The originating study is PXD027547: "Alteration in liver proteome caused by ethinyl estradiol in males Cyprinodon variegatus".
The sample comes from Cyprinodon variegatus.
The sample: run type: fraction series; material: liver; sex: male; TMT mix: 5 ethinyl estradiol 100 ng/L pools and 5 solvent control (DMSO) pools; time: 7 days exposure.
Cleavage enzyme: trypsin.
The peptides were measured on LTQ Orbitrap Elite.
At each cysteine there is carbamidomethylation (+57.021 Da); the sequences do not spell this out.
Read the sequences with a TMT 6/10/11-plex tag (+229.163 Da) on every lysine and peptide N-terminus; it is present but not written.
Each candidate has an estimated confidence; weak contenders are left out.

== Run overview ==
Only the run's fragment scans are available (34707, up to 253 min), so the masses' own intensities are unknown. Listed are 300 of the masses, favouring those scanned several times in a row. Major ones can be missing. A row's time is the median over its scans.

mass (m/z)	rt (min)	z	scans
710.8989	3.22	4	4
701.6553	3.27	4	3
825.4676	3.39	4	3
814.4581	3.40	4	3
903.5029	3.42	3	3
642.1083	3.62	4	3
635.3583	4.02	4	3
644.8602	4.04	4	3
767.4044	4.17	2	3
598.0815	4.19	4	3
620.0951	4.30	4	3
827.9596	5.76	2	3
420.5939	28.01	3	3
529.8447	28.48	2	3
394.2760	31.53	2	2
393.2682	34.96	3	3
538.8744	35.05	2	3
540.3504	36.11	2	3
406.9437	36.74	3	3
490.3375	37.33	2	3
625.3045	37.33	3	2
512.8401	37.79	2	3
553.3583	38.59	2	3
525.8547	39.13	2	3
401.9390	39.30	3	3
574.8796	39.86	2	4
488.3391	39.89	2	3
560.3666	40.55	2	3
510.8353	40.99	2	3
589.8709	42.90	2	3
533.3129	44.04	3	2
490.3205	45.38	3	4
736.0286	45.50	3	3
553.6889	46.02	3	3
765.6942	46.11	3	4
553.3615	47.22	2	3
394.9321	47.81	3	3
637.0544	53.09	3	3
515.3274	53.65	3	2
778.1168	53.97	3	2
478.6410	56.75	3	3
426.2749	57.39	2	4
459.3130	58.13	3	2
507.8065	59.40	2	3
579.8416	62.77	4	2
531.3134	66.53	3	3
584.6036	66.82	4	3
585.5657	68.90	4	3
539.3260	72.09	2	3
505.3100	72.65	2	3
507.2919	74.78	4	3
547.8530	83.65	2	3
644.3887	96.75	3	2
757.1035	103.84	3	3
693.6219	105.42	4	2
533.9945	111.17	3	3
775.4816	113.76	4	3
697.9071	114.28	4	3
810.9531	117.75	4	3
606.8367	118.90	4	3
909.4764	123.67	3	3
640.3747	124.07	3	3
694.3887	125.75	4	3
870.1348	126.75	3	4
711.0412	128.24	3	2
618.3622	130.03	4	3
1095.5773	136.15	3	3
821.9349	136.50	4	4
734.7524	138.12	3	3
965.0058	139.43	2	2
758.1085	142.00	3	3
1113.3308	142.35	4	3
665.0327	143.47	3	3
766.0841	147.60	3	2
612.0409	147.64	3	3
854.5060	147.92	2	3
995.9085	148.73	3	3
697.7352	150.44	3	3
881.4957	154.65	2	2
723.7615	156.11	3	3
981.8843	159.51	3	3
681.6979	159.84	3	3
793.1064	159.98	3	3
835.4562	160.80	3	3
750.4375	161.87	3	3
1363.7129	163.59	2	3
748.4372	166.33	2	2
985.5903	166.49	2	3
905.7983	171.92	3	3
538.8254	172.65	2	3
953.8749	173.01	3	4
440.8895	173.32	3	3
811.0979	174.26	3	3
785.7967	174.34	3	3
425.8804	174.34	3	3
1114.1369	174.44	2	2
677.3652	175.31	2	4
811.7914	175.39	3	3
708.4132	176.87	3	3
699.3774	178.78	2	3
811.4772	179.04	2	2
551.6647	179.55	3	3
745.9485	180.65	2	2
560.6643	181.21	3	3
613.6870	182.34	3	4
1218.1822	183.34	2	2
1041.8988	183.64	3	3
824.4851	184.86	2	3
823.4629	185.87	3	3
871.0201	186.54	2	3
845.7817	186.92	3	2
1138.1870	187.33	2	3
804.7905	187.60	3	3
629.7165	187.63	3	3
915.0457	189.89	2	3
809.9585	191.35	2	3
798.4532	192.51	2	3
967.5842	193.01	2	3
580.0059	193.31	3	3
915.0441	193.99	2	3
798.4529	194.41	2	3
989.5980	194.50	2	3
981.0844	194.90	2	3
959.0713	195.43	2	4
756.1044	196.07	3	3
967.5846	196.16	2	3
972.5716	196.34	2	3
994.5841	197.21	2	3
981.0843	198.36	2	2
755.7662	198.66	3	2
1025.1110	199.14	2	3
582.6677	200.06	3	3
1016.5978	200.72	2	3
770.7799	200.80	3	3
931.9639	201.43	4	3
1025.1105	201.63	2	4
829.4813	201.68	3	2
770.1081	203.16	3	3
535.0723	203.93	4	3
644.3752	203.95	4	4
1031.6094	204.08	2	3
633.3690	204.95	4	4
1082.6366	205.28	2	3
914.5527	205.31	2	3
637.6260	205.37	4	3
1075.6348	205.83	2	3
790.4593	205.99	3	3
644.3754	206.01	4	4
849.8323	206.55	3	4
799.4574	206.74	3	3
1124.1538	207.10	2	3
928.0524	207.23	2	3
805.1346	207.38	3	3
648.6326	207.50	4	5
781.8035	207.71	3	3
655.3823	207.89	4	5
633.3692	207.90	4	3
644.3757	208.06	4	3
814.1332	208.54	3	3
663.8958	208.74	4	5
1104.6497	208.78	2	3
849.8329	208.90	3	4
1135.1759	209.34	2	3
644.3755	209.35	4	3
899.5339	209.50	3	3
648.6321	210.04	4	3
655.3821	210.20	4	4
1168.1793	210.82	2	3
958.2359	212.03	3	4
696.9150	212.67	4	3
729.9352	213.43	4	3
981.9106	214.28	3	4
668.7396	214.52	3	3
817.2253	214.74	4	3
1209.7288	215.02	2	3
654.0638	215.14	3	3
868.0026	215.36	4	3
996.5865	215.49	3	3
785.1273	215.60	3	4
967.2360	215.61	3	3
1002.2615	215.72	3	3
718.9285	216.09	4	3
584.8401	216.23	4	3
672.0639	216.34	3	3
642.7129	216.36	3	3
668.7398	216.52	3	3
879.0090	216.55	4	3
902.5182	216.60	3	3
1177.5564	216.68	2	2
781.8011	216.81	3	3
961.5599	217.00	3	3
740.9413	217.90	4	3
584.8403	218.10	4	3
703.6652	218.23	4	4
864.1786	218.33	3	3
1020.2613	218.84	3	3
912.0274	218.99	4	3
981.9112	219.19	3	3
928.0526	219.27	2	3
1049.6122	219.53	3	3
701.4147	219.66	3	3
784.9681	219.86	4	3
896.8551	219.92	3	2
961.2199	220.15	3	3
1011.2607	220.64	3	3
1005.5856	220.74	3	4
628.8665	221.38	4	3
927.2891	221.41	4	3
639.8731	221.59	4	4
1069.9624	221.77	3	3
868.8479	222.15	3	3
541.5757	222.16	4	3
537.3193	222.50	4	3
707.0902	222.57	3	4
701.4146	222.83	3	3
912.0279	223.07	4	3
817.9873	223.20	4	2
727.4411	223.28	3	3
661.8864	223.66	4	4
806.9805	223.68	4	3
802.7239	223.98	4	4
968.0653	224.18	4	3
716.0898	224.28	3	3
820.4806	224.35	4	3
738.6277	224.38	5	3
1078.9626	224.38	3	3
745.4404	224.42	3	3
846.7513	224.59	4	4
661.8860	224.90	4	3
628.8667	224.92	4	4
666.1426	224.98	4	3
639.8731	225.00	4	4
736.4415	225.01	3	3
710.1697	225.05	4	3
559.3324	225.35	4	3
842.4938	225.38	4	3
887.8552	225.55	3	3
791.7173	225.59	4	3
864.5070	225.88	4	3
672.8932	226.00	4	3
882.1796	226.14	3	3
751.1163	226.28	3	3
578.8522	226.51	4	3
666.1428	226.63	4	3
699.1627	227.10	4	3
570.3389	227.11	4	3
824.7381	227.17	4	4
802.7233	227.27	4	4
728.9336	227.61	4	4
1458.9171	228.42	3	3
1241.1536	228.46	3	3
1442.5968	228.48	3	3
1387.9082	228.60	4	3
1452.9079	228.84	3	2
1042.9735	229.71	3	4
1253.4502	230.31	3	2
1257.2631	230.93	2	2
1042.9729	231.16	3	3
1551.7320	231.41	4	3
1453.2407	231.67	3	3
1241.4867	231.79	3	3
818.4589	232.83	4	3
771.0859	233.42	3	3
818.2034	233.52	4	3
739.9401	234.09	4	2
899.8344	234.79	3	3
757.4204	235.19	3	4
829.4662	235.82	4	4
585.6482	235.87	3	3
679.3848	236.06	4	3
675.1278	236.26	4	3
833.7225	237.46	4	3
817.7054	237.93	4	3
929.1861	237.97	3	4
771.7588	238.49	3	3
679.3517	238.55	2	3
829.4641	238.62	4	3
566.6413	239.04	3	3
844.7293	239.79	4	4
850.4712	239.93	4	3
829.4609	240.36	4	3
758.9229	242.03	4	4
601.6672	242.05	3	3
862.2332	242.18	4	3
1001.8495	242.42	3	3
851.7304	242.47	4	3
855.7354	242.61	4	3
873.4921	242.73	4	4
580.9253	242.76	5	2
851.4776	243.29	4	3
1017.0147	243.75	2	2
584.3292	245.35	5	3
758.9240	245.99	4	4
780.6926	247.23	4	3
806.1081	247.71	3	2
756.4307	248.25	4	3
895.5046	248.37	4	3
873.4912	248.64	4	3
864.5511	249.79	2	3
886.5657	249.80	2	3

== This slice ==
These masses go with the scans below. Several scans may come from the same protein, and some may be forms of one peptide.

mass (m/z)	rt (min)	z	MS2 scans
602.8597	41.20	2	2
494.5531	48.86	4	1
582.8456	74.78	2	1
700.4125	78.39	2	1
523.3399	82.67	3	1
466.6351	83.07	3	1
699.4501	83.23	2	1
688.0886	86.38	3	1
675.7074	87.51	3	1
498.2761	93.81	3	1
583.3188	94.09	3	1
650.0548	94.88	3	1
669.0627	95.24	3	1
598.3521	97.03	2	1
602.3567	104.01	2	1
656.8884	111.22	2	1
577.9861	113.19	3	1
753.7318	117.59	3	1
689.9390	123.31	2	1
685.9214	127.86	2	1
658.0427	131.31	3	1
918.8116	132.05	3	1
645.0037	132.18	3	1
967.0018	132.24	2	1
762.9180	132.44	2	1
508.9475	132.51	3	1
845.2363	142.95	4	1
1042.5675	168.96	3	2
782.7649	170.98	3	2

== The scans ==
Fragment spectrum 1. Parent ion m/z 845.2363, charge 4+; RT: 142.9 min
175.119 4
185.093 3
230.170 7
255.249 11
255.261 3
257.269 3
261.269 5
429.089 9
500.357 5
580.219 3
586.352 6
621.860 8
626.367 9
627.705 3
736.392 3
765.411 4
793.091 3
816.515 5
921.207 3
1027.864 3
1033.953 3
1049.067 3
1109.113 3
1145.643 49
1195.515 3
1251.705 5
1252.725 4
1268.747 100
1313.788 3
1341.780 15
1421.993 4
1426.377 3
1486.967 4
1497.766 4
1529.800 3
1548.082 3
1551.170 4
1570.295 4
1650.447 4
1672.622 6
Proposed peptides:
- AKPSSTDPVVPSVTLGDPPVGFRDVLLR - 90%
Source protein: Pyruvate carboxylase (A0A3Q2FYH2)
Marked peaks:
1268.747	y(11)
1341.780	b(9)
626.367	y(11)-NH3++
621.860	b(8)++
230.170	tag ion
586.352	y(10)++
500.357	y(4)
175.119	y(1)
1313.788	a(9)
185.093	int. PS

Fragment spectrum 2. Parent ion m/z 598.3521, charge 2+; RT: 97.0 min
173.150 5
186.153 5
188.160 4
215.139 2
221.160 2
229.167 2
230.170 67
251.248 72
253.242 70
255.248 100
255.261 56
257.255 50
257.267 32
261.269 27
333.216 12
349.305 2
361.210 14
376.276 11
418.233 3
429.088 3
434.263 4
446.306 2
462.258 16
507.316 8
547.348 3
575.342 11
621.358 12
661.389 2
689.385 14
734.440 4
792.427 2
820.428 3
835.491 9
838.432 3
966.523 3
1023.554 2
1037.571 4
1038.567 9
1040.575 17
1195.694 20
Proposed peptides: no reliable match

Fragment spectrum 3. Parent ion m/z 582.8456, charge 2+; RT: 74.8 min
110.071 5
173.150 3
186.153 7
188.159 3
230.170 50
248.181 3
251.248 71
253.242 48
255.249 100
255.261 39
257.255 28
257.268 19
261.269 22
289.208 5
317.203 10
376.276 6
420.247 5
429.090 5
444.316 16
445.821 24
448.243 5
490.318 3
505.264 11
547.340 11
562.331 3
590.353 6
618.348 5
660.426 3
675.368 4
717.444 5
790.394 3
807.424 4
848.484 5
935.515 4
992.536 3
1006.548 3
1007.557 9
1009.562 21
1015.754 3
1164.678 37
Proposed peptides:
- SMGLGNK - 90%
Source protein: Pyruvate carboxylase (A0A3Q2FYH2)
Marked peaks:
230.170	tag ion
1164.678	p
505.264	b(3)
547.340	y(3)
317.203	b(1)
590.353	a(4)
376.276	y(1)
420.247	a(2)
448.243	b(2)
618.348	b(4)
289.208	a(1)
717.444	y(5)
848.484	y(6)
675.368	b(5)
490.318	y(2)
660.426	y(4)

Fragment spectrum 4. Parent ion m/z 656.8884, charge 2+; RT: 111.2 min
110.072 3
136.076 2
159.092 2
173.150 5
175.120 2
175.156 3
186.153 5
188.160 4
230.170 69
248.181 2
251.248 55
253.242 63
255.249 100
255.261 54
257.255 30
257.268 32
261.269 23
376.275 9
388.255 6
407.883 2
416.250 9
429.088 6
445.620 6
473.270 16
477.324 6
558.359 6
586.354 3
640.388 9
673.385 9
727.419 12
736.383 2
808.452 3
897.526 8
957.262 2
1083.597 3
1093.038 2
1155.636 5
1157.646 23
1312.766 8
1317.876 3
Proposed peptides:
- WGISYTK - 99%
Source protein: C-1-tetrahydrofolate synthase, cytoplasmic (A0A3Q2CY29)
Marked peaks:
230.170	tag ion
473.270	b(2)
727.419	y(4)
416.250	b(1)
376.275	y(1)
673.385	b(4)
640.388	y(3)
897.526	y(6)
1312.766	p
388.255	a(1)
477.324	y(2)
558.359	a(3)
586.354	b(3)
159.092	W immonium
136.076	Y immonium

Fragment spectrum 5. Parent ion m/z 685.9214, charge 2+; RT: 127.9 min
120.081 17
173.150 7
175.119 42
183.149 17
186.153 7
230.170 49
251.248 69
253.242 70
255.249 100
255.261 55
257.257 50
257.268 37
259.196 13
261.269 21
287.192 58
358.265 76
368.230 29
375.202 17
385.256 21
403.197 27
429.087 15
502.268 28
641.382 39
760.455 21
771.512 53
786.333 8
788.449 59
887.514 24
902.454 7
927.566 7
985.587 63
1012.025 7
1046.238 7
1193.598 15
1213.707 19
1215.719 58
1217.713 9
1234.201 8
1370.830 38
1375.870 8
Proposed peptides:
- GVPTGFVVPIR - 99%
Source protein: C-1-tetrahydrofolate synthase, cytoplasmic (A0A3Q2CY29)
Marked peaks:
358.265	a(2)
985.587	y(9)
788.449	b(6)
287.192	b(1)
230.170	tag ion
175.119	y(1)
641.382	b(5)
1370.830	p
368.230	y(3)-NH3
502.268	int. PTGFV
403.197	int. PTGF
887.514	b(7)
385.256	y(3)
760.455	a(6)
120.081	F immonium
259.196	a(1)

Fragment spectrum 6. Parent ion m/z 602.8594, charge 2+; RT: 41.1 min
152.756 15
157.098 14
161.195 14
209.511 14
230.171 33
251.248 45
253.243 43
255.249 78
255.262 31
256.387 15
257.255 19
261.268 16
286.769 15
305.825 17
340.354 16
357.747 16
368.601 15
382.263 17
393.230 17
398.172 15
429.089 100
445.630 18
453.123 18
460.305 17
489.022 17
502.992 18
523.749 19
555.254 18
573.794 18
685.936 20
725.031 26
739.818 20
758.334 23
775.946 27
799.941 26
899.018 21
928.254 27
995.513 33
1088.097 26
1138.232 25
Proposed peptides: unidentified

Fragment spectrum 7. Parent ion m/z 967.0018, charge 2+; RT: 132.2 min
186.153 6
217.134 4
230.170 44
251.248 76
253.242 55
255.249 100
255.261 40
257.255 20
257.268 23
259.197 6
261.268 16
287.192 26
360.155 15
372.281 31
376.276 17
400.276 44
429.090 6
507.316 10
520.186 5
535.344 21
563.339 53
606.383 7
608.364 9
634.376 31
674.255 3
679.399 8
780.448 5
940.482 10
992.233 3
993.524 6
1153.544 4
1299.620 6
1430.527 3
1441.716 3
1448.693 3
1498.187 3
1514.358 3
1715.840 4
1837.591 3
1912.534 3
Proposed peptides:
- GLYAPFDCTATMK - 99%
Source protein: Pyruvate carboxylase (A0A3Q2FYH2)
Marked peaks:
563.339	b(3)
230.170	tag ion
400.276	b(2)
372.281	a(2)
634.376	b(4)
287.192	b(1)
535.344	a(3)
376.276	y(1)
360.155	int. PFD
507.316	y(2)
940.482	y(6)
608.364	y(3)
679.399	y(4)
606.383	a(4)
993.524	b(7)
1299.620	y(9)
259.197	a(1)
520.186	int. PFDC
780.448	y(5)
1153.544	b(8)

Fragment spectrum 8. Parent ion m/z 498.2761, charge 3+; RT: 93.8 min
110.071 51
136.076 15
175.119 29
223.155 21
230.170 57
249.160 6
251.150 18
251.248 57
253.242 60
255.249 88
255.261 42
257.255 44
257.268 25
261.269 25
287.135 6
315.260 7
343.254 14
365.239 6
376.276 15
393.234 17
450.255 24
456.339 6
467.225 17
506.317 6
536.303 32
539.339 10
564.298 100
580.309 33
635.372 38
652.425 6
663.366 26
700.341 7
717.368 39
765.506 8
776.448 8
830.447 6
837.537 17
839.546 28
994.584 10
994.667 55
Proposed peptides:
- YGNVIHLYER - 99%
Source protein: Pyruvate carboxylase (A0A3Q2FYH2)
Marked peaks:
564.298	b(3)
230.170	tag ion
110.071	H immonium
717.368	y(5)
635.372	a(4)
580.309	y(4)
536.303	a(3)
175.119	y(1)
663.366	b(4)
450.255	b(2)
393.234	b(1)
467.225	y(3)
136.076	Y immonium
776.448	b(5)
700.341	y(5)-NH3
830.447	y(6)
365.239	a(1)
287.135	y(2)-NH3

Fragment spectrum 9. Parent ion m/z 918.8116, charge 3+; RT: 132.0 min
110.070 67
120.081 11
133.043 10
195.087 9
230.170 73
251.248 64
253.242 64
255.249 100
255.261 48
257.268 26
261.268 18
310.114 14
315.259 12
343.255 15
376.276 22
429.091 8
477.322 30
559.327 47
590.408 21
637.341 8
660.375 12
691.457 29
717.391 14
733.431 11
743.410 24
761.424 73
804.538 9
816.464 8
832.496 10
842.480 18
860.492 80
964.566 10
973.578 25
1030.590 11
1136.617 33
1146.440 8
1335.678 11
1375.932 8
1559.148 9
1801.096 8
Proposed peptides:
- LTDTTVIGCSGFHGDCLTLTK - 99%
Source protein: Proteasome subunit beta (A0A3Q2CSY2)
Marked peaks:
860.492	b(6)
230.170	tag ion
761.424	b(5)
110.070	H immonium
559.327	b(3)
1136.617	y(8)
477.322	y(2)
691.457	y(4)
973.578	b(7)
743.410	b(5)-H2O
376.276	y(1)
590.408	y(3)
842.480	b(6)-H2O
343.255	b(1)
310.114	int. HGD
315.259	a(1)
660.375	b(4)
733.431	a(5)
1030.590	b(8)
120.081	F immonium
832.496	a(6)
133.043	C(cam) immonium
964.566	y(6)
804.538	y(5)
195.087	int. HG
637.341	y(9)++

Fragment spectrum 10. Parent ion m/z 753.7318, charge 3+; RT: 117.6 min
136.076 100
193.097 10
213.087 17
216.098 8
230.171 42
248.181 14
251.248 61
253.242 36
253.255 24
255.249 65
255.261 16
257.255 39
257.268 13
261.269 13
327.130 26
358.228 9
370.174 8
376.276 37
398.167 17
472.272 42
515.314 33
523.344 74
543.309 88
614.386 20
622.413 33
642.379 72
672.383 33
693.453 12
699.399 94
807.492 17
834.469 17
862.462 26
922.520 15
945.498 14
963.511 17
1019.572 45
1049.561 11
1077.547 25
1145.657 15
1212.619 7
Proposed peptides:
- GANAVGYTNYPDNAVFK - 99%
Source protein: Pyruvate carboxylase (A0A3Q2FYH2)
Marked peaks:
136.076	Y immonium
699.399	b(6)
543.309	b(4)
523.344	y(2)
642.379	b(5)
1019.572	y(7)
472.272	b(3)
230.171	tag ion
376.276	y(1)
622.413	y(3)
515.314	a(4)
327.130	int. PDN
862.462	b(7)
1077.547	b(9)
614.386	a(5)
213.087	int. PD
398.167	int. PDNA
807.492	y(5)
834.469	a(7)
963.511	b(8)
922.520	y(6)
945.498	b(8)-H2O
693.453	y(4)
1049.561	a(9)
358.228	b(2)
216.098	int. TN

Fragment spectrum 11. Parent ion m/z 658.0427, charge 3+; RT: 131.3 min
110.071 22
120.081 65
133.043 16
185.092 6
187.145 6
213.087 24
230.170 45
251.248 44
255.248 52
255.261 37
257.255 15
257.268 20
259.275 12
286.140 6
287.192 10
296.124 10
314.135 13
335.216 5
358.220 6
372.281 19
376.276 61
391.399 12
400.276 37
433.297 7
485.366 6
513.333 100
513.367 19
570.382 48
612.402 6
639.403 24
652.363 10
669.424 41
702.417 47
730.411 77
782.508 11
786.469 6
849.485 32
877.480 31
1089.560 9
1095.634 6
Proposed peptides:
- GILGCFPDTIGVHK - 99%
Source protein: Sorting nexin 9b (A0A3Q2EK36)
Marked peaks:
513.333	y(2)
730.411	b(5)
120.081	F immonium
376.276	y(1)
570.382	b(4)
702.417	a(5)
230.170	tag ion
669.424	y(4)
400.276	b(2)
849.485	a(6)
877.480	b(6)
213.087	int. PD
110.071	H immonium
372.281	a(2)
133.043	C(cam) immonium
314.135	int. PDT
782.508	y(5)
287.192	b(1)
296.124	int. PDT-H2O
652.363	p-NH3+++
1089.560	b(8)
485.366	a(3)
612.402	y(3)
185.092	int. PD-CO
1095.634	y(8)
335.216	y(4)++

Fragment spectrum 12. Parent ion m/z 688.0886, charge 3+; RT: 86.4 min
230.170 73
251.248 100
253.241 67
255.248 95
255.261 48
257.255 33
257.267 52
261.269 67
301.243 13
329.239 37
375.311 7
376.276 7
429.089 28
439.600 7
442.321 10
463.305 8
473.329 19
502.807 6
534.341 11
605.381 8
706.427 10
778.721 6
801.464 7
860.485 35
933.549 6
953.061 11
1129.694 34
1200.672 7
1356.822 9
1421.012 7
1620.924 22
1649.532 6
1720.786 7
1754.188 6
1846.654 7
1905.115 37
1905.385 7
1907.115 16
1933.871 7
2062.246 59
Proposed peptides:
- VIASGKDLNTAASK - 99%
Source protein: Pyruvate carboxylase (A0A3Q2FYH2)
Marked peaks:
230.170	tag ion
2062.246	p
329.239	b(1)
1129.694	b(7)
1620.924	y(12)
301.243	a(1)
534.341	y(3)
706.427	y(5)
442.321	b(2)
1356.822	b(9)
463.305	y(2)
605.381	y(4)
376.276	y(1)
933.549	y(7)

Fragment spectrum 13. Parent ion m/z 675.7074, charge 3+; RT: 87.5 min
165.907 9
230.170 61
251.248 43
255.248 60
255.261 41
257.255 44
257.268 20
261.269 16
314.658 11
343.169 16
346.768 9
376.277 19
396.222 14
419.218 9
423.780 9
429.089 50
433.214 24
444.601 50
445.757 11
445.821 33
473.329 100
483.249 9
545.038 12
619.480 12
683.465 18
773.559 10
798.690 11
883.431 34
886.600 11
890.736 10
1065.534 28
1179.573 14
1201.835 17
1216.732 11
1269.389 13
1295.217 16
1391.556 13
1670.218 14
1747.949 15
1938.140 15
Proposed peptides:
- M(+15.99)HGGGPTVTAGMPLPK - 90%
Source protein: C-1-tetrahydrofolate synthase, cytoplasmic (A0A3Q2CY29)
Marked peaks:
473.329	y(2)
230.170	tag ion
883.431	b(7)
1065.534	b(9)-H2O
433.214	b(7)-H2O++
376.277	y(1)
683.465	y(4)
343.169	b(5)++
314.658	b(4)++

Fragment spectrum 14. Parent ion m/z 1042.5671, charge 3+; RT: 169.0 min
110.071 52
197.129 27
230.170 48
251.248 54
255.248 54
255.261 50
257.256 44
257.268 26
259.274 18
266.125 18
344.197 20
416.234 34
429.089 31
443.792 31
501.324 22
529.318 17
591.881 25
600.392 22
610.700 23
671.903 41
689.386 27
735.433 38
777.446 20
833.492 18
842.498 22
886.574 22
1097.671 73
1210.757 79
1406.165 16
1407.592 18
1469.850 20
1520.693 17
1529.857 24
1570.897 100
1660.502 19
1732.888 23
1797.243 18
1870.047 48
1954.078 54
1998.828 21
Proposed peptides:
- DAIKPNLMQTLEGTPVFVHAGPFAN - 90%
Source protein: C-1-tetrahydrofolate synthase, cytoplasmic (A0A3Q2CY29)
Marked peaks:
1570.897	b(10)
1210.757	b(7)
1097.671	b(6)
1954.078	b(14)-NH3
110.071	H immonium
1870.047	b(13)
230.170	tag ion
735.433	b(9)++
416.234	b(2)
443.792	b(4)++
197.129	int. PV
501.324	a(3)
886.574	b(4)
842.498	b(11)++
344.197	int. PVF
777.446	b(10)-NH3++
1469.850	b(9)
833.492	b(11)-H2O++
266.125	int. HAG
529.318	b(3)

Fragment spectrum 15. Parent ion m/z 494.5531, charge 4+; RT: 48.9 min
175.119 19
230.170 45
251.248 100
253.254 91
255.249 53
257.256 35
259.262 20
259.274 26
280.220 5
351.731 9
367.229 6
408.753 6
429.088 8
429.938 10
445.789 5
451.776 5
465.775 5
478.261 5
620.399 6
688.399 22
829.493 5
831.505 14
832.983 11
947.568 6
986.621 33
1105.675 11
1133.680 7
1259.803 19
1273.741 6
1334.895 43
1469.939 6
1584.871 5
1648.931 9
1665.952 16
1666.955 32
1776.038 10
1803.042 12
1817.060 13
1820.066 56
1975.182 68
Proposed peptides:
- KDNNKPLTTTR - 90%
Source protein: Cellular retinoic acid-binding protein 1 (A0A3Q2D048)
Marked peaks:
1975.182	p
230.170	tag ion
688.399	y(6)
175.119	y(1)
429.938	b(5)+++
351.731	b(2)++
408.753	b(3)++
1273.741	y(9)
478.261	y(4)
465.775	b(4)++

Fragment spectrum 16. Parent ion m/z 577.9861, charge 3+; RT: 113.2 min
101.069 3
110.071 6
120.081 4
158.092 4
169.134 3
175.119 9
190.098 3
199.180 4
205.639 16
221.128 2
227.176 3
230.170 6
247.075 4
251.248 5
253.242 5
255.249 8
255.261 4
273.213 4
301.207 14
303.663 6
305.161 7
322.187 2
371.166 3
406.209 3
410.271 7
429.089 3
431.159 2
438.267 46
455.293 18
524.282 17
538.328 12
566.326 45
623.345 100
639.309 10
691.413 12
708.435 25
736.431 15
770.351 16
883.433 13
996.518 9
Proposed peptides:
- AHQGLLLMDTTFR - 99%
Source protein: Pyruvate carboxylase (A0A3Q2FYH2)
Marked peaks:
623.345	b(4)
438.267	b(2)
566.326	b(3)
708.435	a(5)
524.282	y(4)
770.351	y(6)
736.431	b(5)
301.207	b(1)
883.433	y(7)
538.328	a(3)
639.309	y(5)
175.119	y(1)
996.518	y(8)
305.161	y(2)-NH3
410.271	a(2)
303.663	b(4)-NH3++
110.071	H immonium
230.170	tag ion
273.213	a(1)
199.180	int. LL-CO
158.092	y(1)-NH3
120.081	F immonium
247.075	int. MD
406.209	y(3)-NH3
101.069	Q immonium
227.176	int. LL
322.187	y(2)

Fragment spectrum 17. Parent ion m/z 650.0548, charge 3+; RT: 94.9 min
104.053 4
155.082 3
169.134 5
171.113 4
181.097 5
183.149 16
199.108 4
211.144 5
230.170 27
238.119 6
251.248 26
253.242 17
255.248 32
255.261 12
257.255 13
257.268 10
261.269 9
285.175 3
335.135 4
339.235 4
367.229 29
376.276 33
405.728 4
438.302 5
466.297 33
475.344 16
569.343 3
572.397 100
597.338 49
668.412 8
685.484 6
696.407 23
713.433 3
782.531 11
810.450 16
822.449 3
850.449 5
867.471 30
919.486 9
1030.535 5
Proposed peptides:
- HVMVNGPTTPIPVK - 99%
Source protein: Pyruvate carboxylase (A0A3Q2FYH2)
Marked peaks:
572.397	y(3)
597.338	b(3)
466.297	b(2)
376.276	y(1)
867.471	b(6)
367.229	b(1)
230.170	tag ion
696.407	b(4)
183.149	int. PI-CO
475.344	y(2)
810.450	b(5)
782.531	y(5)
668.412	a(4)
685.484	y(4)
181.097	int. PT-H2O
438.302	a(2)
211.144	int. PI
850.449	b(6)-NH3
339.235	a(1)
405.728	b(5)++
171.113	int. PT-CO
104.053	M immonium
199.108	int. PT
155.082	int. GP
569.343	a(3)

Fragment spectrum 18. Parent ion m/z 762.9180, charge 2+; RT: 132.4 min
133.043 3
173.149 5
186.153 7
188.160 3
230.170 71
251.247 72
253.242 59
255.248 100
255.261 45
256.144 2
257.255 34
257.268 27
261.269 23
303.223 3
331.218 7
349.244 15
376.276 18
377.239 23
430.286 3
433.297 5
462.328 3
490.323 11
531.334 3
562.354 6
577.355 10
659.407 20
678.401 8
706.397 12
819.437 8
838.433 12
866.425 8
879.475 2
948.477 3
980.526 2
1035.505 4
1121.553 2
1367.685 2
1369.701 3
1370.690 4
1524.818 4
Proposed peptides:
- FLSECPWK - 99%
Source protein: Pyruvate carboxylase (A0A3Q2FYH2)
Marked peaks:
230.170	tag ion
377.239	b(1)
659.407	y(3)
376.276	y(1)
349.244	a(1)
838.433	a(5)
706.397	b(4)
490.323	b(2)
577.355	b(3)
866.425	b(5)
819.437	y(4)
678.401	a(4)
562.354	y(2)
1524.818	p
1035.505	y(6)
462.328	a(2)
133.043	C(cam) immonium
948.477	y(5)

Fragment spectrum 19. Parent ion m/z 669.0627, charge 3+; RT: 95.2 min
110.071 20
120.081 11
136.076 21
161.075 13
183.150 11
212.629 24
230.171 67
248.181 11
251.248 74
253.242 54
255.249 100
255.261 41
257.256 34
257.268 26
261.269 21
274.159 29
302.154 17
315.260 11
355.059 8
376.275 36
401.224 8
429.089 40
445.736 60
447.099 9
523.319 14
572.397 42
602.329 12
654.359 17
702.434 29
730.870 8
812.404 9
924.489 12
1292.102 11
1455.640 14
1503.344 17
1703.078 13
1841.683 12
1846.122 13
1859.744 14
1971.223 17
Relative to scan 17, this peptide measures about 57.02 Da heavier. The peaks in common include scan 17's y(1) and y(3). Shifted by that mass: that scan's b(2) to 523.319 (b(3) here), b(3) to 654.359 (b(4) here), b(6) to 924.489 (b(7) here).
Proposed peptides:
- GHVMVNGPTTPIPVK - 75%
Source protein: Pyruvate carboxylase (A0A3Q2FYH2), if the peptide is right
Marked peaks:
230.171	tag ion
572.397	y(3)
376.275	y(1)
212.629	b(2)++
110.071	H immonium
654.359	b(4)
523.319	b(3)
924.489	b(7)

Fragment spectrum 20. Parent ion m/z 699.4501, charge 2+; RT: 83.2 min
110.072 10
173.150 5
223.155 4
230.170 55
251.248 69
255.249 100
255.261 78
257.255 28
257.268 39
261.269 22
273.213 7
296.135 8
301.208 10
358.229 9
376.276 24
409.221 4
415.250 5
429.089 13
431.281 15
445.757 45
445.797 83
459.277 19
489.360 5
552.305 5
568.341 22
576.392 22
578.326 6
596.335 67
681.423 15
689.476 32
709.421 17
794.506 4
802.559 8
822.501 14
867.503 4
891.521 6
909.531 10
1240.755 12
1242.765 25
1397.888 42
Proposed peptides:
- AGTHILSIK - 99%
Source protein: Pyruvate carboxylase (A0A3Q2FYH2)
Marked peaks:
596.335	b(4)
230.170	tag ion
1397.888	p
689.476	y(4)
376.276	y(1)
568.341	a(4)
576.392	y(3)
459.277	b(3)
709.421	b(5)
431.281	a(3)
681.423	a(5)
822.501	b(6)
110.072	H immonium
909.531	b(7)
301.208	b(1)
358.229	b(2)
296.135	int. GTH
802.559	y(5)
273.213	a(1)
891.521	b(7)-H2O
578.326	b(4)-H2O
489.360	y(2)
409.221	int. GTHI
794.506	a(6)

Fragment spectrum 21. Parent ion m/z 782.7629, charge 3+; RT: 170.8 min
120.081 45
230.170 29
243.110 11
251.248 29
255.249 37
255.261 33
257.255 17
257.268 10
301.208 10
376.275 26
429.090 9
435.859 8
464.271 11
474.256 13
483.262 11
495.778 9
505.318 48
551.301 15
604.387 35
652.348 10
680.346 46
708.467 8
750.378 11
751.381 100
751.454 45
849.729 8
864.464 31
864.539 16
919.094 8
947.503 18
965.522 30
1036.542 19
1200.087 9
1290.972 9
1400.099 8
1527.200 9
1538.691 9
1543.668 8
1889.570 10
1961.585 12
Proposed peptides:
- AYSEALTAFGNGALFVEK - 99%
Source protein: Pyruvate carboxylase (A0A3Q2FYH2)
Marked peaks:
751.381	b(5)
505.318	y(2)
680.346	b(4)
120.081	F immonium
751.454	y(4)
604.387	y(3)
864.464	b(6)
965.522	b(7)
230.170	tag ion
376.275	y(1)
1036.542	b(8)
947.503	b(7)-H2O
864.539	y(5)
551.301	b(3)
243.110	int. NGA
464.271	b(2)
301.208	b(1)
652.348	a(4)

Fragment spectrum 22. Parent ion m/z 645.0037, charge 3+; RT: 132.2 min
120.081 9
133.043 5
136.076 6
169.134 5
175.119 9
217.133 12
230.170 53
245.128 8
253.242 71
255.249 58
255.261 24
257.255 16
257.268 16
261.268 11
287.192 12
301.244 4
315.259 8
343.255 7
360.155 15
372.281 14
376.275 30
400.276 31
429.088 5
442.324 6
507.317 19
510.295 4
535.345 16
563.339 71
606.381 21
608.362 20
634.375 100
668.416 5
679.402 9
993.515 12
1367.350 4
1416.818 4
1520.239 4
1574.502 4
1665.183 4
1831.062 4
The same neutral mass as scan 7, in a different charge state and at about the same time. Recurring here: that scan's b(2), b(3), b(4), b(7), y(1), y(2), y(3) and y(4).
Proposed peptides:
- GLYAPFDCTATMK - 99%
Source protein: Pyruvate carboxylase (A0A3Q2FYH2)
Marked peaks:
634.375	b(4)
563.339	b(3)
230.170	tag ion
400.276	b(2)
376.275	y(1)
606.381	a(4)
608.362	y(3)
507.317	y(2)
535.345	a(3)
360.155	int. PFD
372.281	a(2)
217.133	int. PF-CO
287.192	b(1)
993.515	b(7)
679.402	y(4)
120.081	F immonium
245.128	int. PF
136.076	Y immonium
133.043	C(cam) immonium

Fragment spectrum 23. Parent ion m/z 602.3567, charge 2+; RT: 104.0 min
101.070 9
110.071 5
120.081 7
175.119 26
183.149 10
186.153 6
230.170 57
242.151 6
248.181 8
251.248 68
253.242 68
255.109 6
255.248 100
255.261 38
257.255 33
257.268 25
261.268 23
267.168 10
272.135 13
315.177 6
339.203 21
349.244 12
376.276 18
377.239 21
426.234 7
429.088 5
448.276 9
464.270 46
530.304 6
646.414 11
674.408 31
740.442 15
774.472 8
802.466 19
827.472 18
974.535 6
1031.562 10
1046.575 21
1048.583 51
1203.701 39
Proposed peptides:
- FSPIQINR - 99%
Source protein: C-1-tetrahydrofolate synthase, cytoplasmic (A0A3Q2CY29)
Marked peaks:
230.170	tag ion
464.270	b(2)
1203.701	p
674.408	b(4)
175.119	y(1)
377.239	b(1)
339.203	int. PIQ
802.466	b(5)
827.472	y(7)
740.442	y(6)
272.135	y(2)-NH3
349.244	a(1)
646.414	a(4)
101.070	Q immonium
774.472	a(5)
120.081	F immonium
426.234	int. SPIQ
530.304	y(4)

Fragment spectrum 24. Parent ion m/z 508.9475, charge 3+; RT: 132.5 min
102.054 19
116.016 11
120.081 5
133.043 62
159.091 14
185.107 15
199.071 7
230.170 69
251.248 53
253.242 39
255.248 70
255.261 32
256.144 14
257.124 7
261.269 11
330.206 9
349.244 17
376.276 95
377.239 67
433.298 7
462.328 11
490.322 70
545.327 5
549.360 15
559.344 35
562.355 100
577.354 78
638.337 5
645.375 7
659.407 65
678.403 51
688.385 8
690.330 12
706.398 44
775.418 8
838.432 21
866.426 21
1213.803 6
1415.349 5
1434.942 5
The same neutral mass as scan 18, in a different charge state and at about the same time. Shared peaks include scan 18's b(1), b(2), b(3), b(4), b(5), y(1), y(2) and y(3).
Proposed peptides:
- FLSECPWK - 99%
Source protein: Pyruvate carboxylase (A0A3Q2FYH2)
Marked peaks:
562.355	y(2)
376.276	y(1)
577.354	b(3)
490.322	b(2)
230.170	tag ion
377.239	b(1)
659.407	y(3)
133.043	C(cam) immonium
678.403	a(4)
706.398	b(4)
559.344	b(3)-H2O
838.432	a(5)
866.426	b(5)
102.054	E immonium
349.244	a(1)
549.360	a(3)
159.091	W immonium
462.328	a(2)
330.206	y(3)++
688.385	b(4)-H2O
545.327	y(2)-NH3
120.081	F immonium

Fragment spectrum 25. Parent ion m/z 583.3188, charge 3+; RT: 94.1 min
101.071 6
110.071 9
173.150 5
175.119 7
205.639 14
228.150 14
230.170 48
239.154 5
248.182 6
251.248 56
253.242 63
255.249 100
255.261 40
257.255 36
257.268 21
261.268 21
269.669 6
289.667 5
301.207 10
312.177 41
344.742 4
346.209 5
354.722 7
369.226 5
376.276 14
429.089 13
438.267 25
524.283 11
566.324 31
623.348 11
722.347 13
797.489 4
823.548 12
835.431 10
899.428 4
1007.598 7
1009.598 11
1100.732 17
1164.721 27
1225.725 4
Relative to scan 16, this peptide measures about 16.00 Da heavier. Recurring here: that scan's b(1), b(2), b(3), b(4), y(1) and y(4). Shifted by that mass: that scan's y(7) to 899.428.
Proposed peptides:
- AHQGLLLM(+15.99)DTTFR - 99%
Source protein: Pyruvate carboxylase (A0A3Q2FYH2)
Marked peaks:
230.170	tag ion
312.177	b(4)++
566.324	b(3)
438.267	b(2)
722.347	y(6)-CH4SO
524.283	y(4)
623.348	b(4)
301.207	b(1)
835.431	y(7)-CH4SO
110.071	H immonium
175.119	y(1)
101.071	Q immonium
899.428	y(7)

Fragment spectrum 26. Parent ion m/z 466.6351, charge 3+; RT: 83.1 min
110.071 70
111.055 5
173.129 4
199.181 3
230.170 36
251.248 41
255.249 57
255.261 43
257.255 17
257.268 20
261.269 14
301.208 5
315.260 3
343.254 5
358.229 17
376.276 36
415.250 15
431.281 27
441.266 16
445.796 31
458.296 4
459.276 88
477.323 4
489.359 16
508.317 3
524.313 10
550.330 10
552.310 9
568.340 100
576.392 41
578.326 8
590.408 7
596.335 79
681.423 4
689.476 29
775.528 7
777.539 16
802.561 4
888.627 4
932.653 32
Same neutral mass as scan 20, in a different charge state and at about the same time. The peaks in common include that scan's b(2), b(3), b(4), y(1), y(2), y(3), y(4) and y(5).
Proposed peptides:
- AGTHILSIK - 99%
Source protein: Pyruvate carboxylase (A0A3Q2FYH2)
Marked peaks:
568.340	a(4)
459.276	b(3)
596.335	b(4)
110.071	H immonium
576.392	y(3)
230.170	tag ion
376.276	y(1)
689.476	y(4)
431.281	a(3)
358.229	b(2)
441.266	b(3)-H2O
489.359	y(2)
578.326	b(4)-H2O
301.208	b(1)
802.561	y(5)

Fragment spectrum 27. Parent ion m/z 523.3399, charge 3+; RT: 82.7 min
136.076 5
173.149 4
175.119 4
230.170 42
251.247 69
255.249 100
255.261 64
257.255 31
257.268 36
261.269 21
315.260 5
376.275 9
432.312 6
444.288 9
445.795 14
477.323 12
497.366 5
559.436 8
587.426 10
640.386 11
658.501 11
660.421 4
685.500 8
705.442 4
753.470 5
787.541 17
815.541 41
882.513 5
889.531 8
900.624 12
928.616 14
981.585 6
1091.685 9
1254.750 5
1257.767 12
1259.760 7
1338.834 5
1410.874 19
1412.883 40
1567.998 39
Proposed peptides:
- KVELYTK - 99%
Source protein: C-1-tetrahydrofolate synthase, cytoplasmic (A0A3Q2CY29)
Marked peaks:
230.170	tag ion
815.541	b(3)
1567.998	p
787.541	a(3)
928.616	b(4)
900.624	a(4)
477.323	y(2)
658.501	a(2)
640.386	y(3)
587.426	b(1)
376.275	y(1)
1091.685	b(5)
559.436	a(1)
981.585	y(6)
753.470	y(4)
136.076	Y immonium
882.513	y(5)

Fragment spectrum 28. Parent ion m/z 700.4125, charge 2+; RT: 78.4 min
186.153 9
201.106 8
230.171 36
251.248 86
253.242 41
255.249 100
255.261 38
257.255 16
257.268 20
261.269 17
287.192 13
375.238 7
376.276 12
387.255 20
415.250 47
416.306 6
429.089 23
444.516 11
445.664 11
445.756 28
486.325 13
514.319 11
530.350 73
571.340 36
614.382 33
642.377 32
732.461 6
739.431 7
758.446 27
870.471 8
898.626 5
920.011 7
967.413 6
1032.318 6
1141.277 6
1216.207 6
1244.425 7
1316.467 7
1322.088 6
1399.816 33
Proposed peptides:
- GQVGAPMPGK - 99%
Source protein: Pyruvate carboxylase (A0A3Q2FYH2)
Marked peaks:
530.350	y(3)
415.250	b(2)
571.340	b(4)
230.171	tag ion
1399.816	p
614.382	a(5)
642.377	b(5)
758.446	y(5)
387.255	a(2)
287.192	b(1)
486.325	a(3)
376.276	y(1)
514.319	b(3)
870.471	b(7)
739.431	b(6)

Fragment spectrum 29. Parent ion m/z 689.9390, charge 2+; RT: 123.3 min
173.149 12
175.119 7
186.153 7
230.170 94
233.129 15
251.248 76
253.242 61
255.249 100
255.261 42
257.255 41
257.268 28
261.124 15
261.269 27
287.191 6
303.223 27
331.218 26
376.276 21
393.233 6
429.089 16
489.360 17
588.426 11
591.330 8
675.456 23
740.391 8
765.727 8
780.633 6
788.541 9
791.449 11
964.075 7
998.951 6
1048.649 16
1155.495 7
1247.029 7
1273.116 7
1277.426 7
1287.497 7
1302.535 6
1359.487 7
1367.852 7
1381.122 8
Proposed peptides:
- TPYLSVLK - 99%
Source protein: Guanine nucleotide-binding protein-like 1 (A0A3Q2DJH5)
Marked peaks:
230.170	tag ion
303.223	a(1)
331.218	b(1)
675.456	y(4)
376.276	y(1)
489.360	y(2)
1048.649	y(7)
791.449	b(5)
588.426	y(3)
788.541	y(5)
591.330	b(3)

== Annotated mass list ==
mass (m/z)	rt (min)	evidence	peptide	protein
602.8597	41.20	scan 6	unassigned	-
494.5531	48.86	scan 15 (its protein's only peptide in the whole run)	KDNNKPLTTTR	Cellular retinoic acid-binding protein 1 (A0A3Q2D048) (rests on one peptide)
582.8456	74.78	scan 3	SMGLGNK	Pyruvate carboxylase (A0A3Q2FYH2)
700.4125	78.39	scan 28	GQVGAPMPGK	Pyruvate carboxylase (A0A3Q2FYH2)
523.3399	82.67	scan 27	KVELYTK	C-1-tetrahydrofolate synthase, cytoplasmic (A0A3Q2CY29)
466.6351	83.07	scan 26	AGTHILSIK	Pyruvate carboxylase (A0A3Q2FYH2)
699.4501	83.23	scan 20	AGTHILSIK	Pyruvate carboxylase (A0A3Q2FYH2)
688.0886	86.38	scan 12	VIASGKDLNTAASK	Pyruvate carboxylase (A0A3Q2FYH2)
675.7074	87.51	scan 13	M(+15.99)HGGGPTVTAGMPLPK	C-1-tetrahydrofolate synthase, cytoplasmic (A0A3Q2CY29)
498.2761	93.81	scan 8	YGNVIHLYER	Pyruvate carboxylase (A0A3Q2FYH2)
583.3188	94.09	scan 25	AHQGLLLM(+15.99)DTTFR	Pyruvate carboxylase (A0A3Q2FYH2)
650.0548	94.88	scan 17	HVMVNGPTTPIPVK	Pyruvate carboxylase (A0A3Q2FYH2)
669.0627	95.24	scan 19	GHVMVNGPTTPIPVK (uncertain)	Pyruvate carboxylase (A0A3Q2FYH2), if the peptide is right
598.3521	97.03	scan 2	unassigned	-
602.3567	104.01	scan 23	FSPIQINR	C-1-tetrahydrofolate synthase, cytoplasmic (A0A3Q2CY29)
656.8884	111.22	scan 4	WGISYTK	C-1-tetrahydrofolate synthase, cytoplasmic (A0A3Q2CY29)
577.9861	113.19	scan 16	AHQGLLLMDTTFR	Pyruvate carboxylase (A0A3Q2FYH2)
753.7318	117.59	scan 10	GANAVGYTNYPDNAVFK	Pyruvate carboxylase (A0A3Q2FYH2)
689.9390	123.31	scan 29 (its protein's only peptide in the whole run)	TPYLSVLK	Guanine nucleotide-binding protein-like 1 (A0A3Q2DJH5) (rests on one peptide)
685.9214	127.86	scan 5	GVPTGFVVPIR	C-1-tetrahydrofolate synthase, cytoplasmic (A0A3Q2CY29)
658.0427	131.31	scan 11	GILGCFPDTIGVHK	Sorting nexin 9b (A0A3Q2EK36)
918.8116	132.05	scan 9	LTDTTVIGCSGFHGDCLTLTK	Proteasome subunit beta (A0A3Q2CSY2)
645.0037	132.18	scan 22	GLYAPFDCTATMK	Pyruvate carboxylase (A0A3Q2FYH2)
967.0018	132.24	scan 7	GLYAPFDCTATMK	Pyruvate carboxylase (A0A3Q2FYH2)
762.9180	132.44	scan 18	FLSECPWK	Pyruvate carboxylase (A0A3Q2FYH2)
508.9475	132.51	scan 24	FLSECPWK	Pyruvate carboxylase (A0A3Q2FYH2)
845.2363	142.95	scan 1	AKPSSTDPVVPSVTLGDPPVGFRDVLLR	Pyruvate carboxylase (A0A3Q2FYH2)
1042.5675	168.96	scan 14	DAIKPNLMQTLEGTPVFVHAGPFAN	C-1-tetrahydrofolate synthase, cytoplasmic (A0A3Q2CY29)
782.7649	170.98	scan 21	AYSEALTAFGNGALFVEK	Pyruvate carboxylase (A0A3Q2FYH2)

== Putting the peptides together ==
- Scans 1, 3, 7, 8, 10, 12, 16, 17, 18, 20, 21, 22, 24, 25, 26 and 28: 12 peptides of Pyruvate carboxylase (A0A3Q2FYH2). These scans cover residues 221-238, 255-264, 430-443, 507-548, 560-572, 619-626, 646-662, 734-742, 844-856, 881-887 and 1111-1120 of its 1180 residues. Scan 19 may belong here too.
- Scans 4, 5, 13, 14, 23 and 27: 6 peptides of C-1-tetrahydrofolate synthase, cytoplasmic (A0A3Q2CY29). These scans cover residues 302-308, 488-495, 616-640, 705-720, 847-853 and 878-888 of its 934 residues.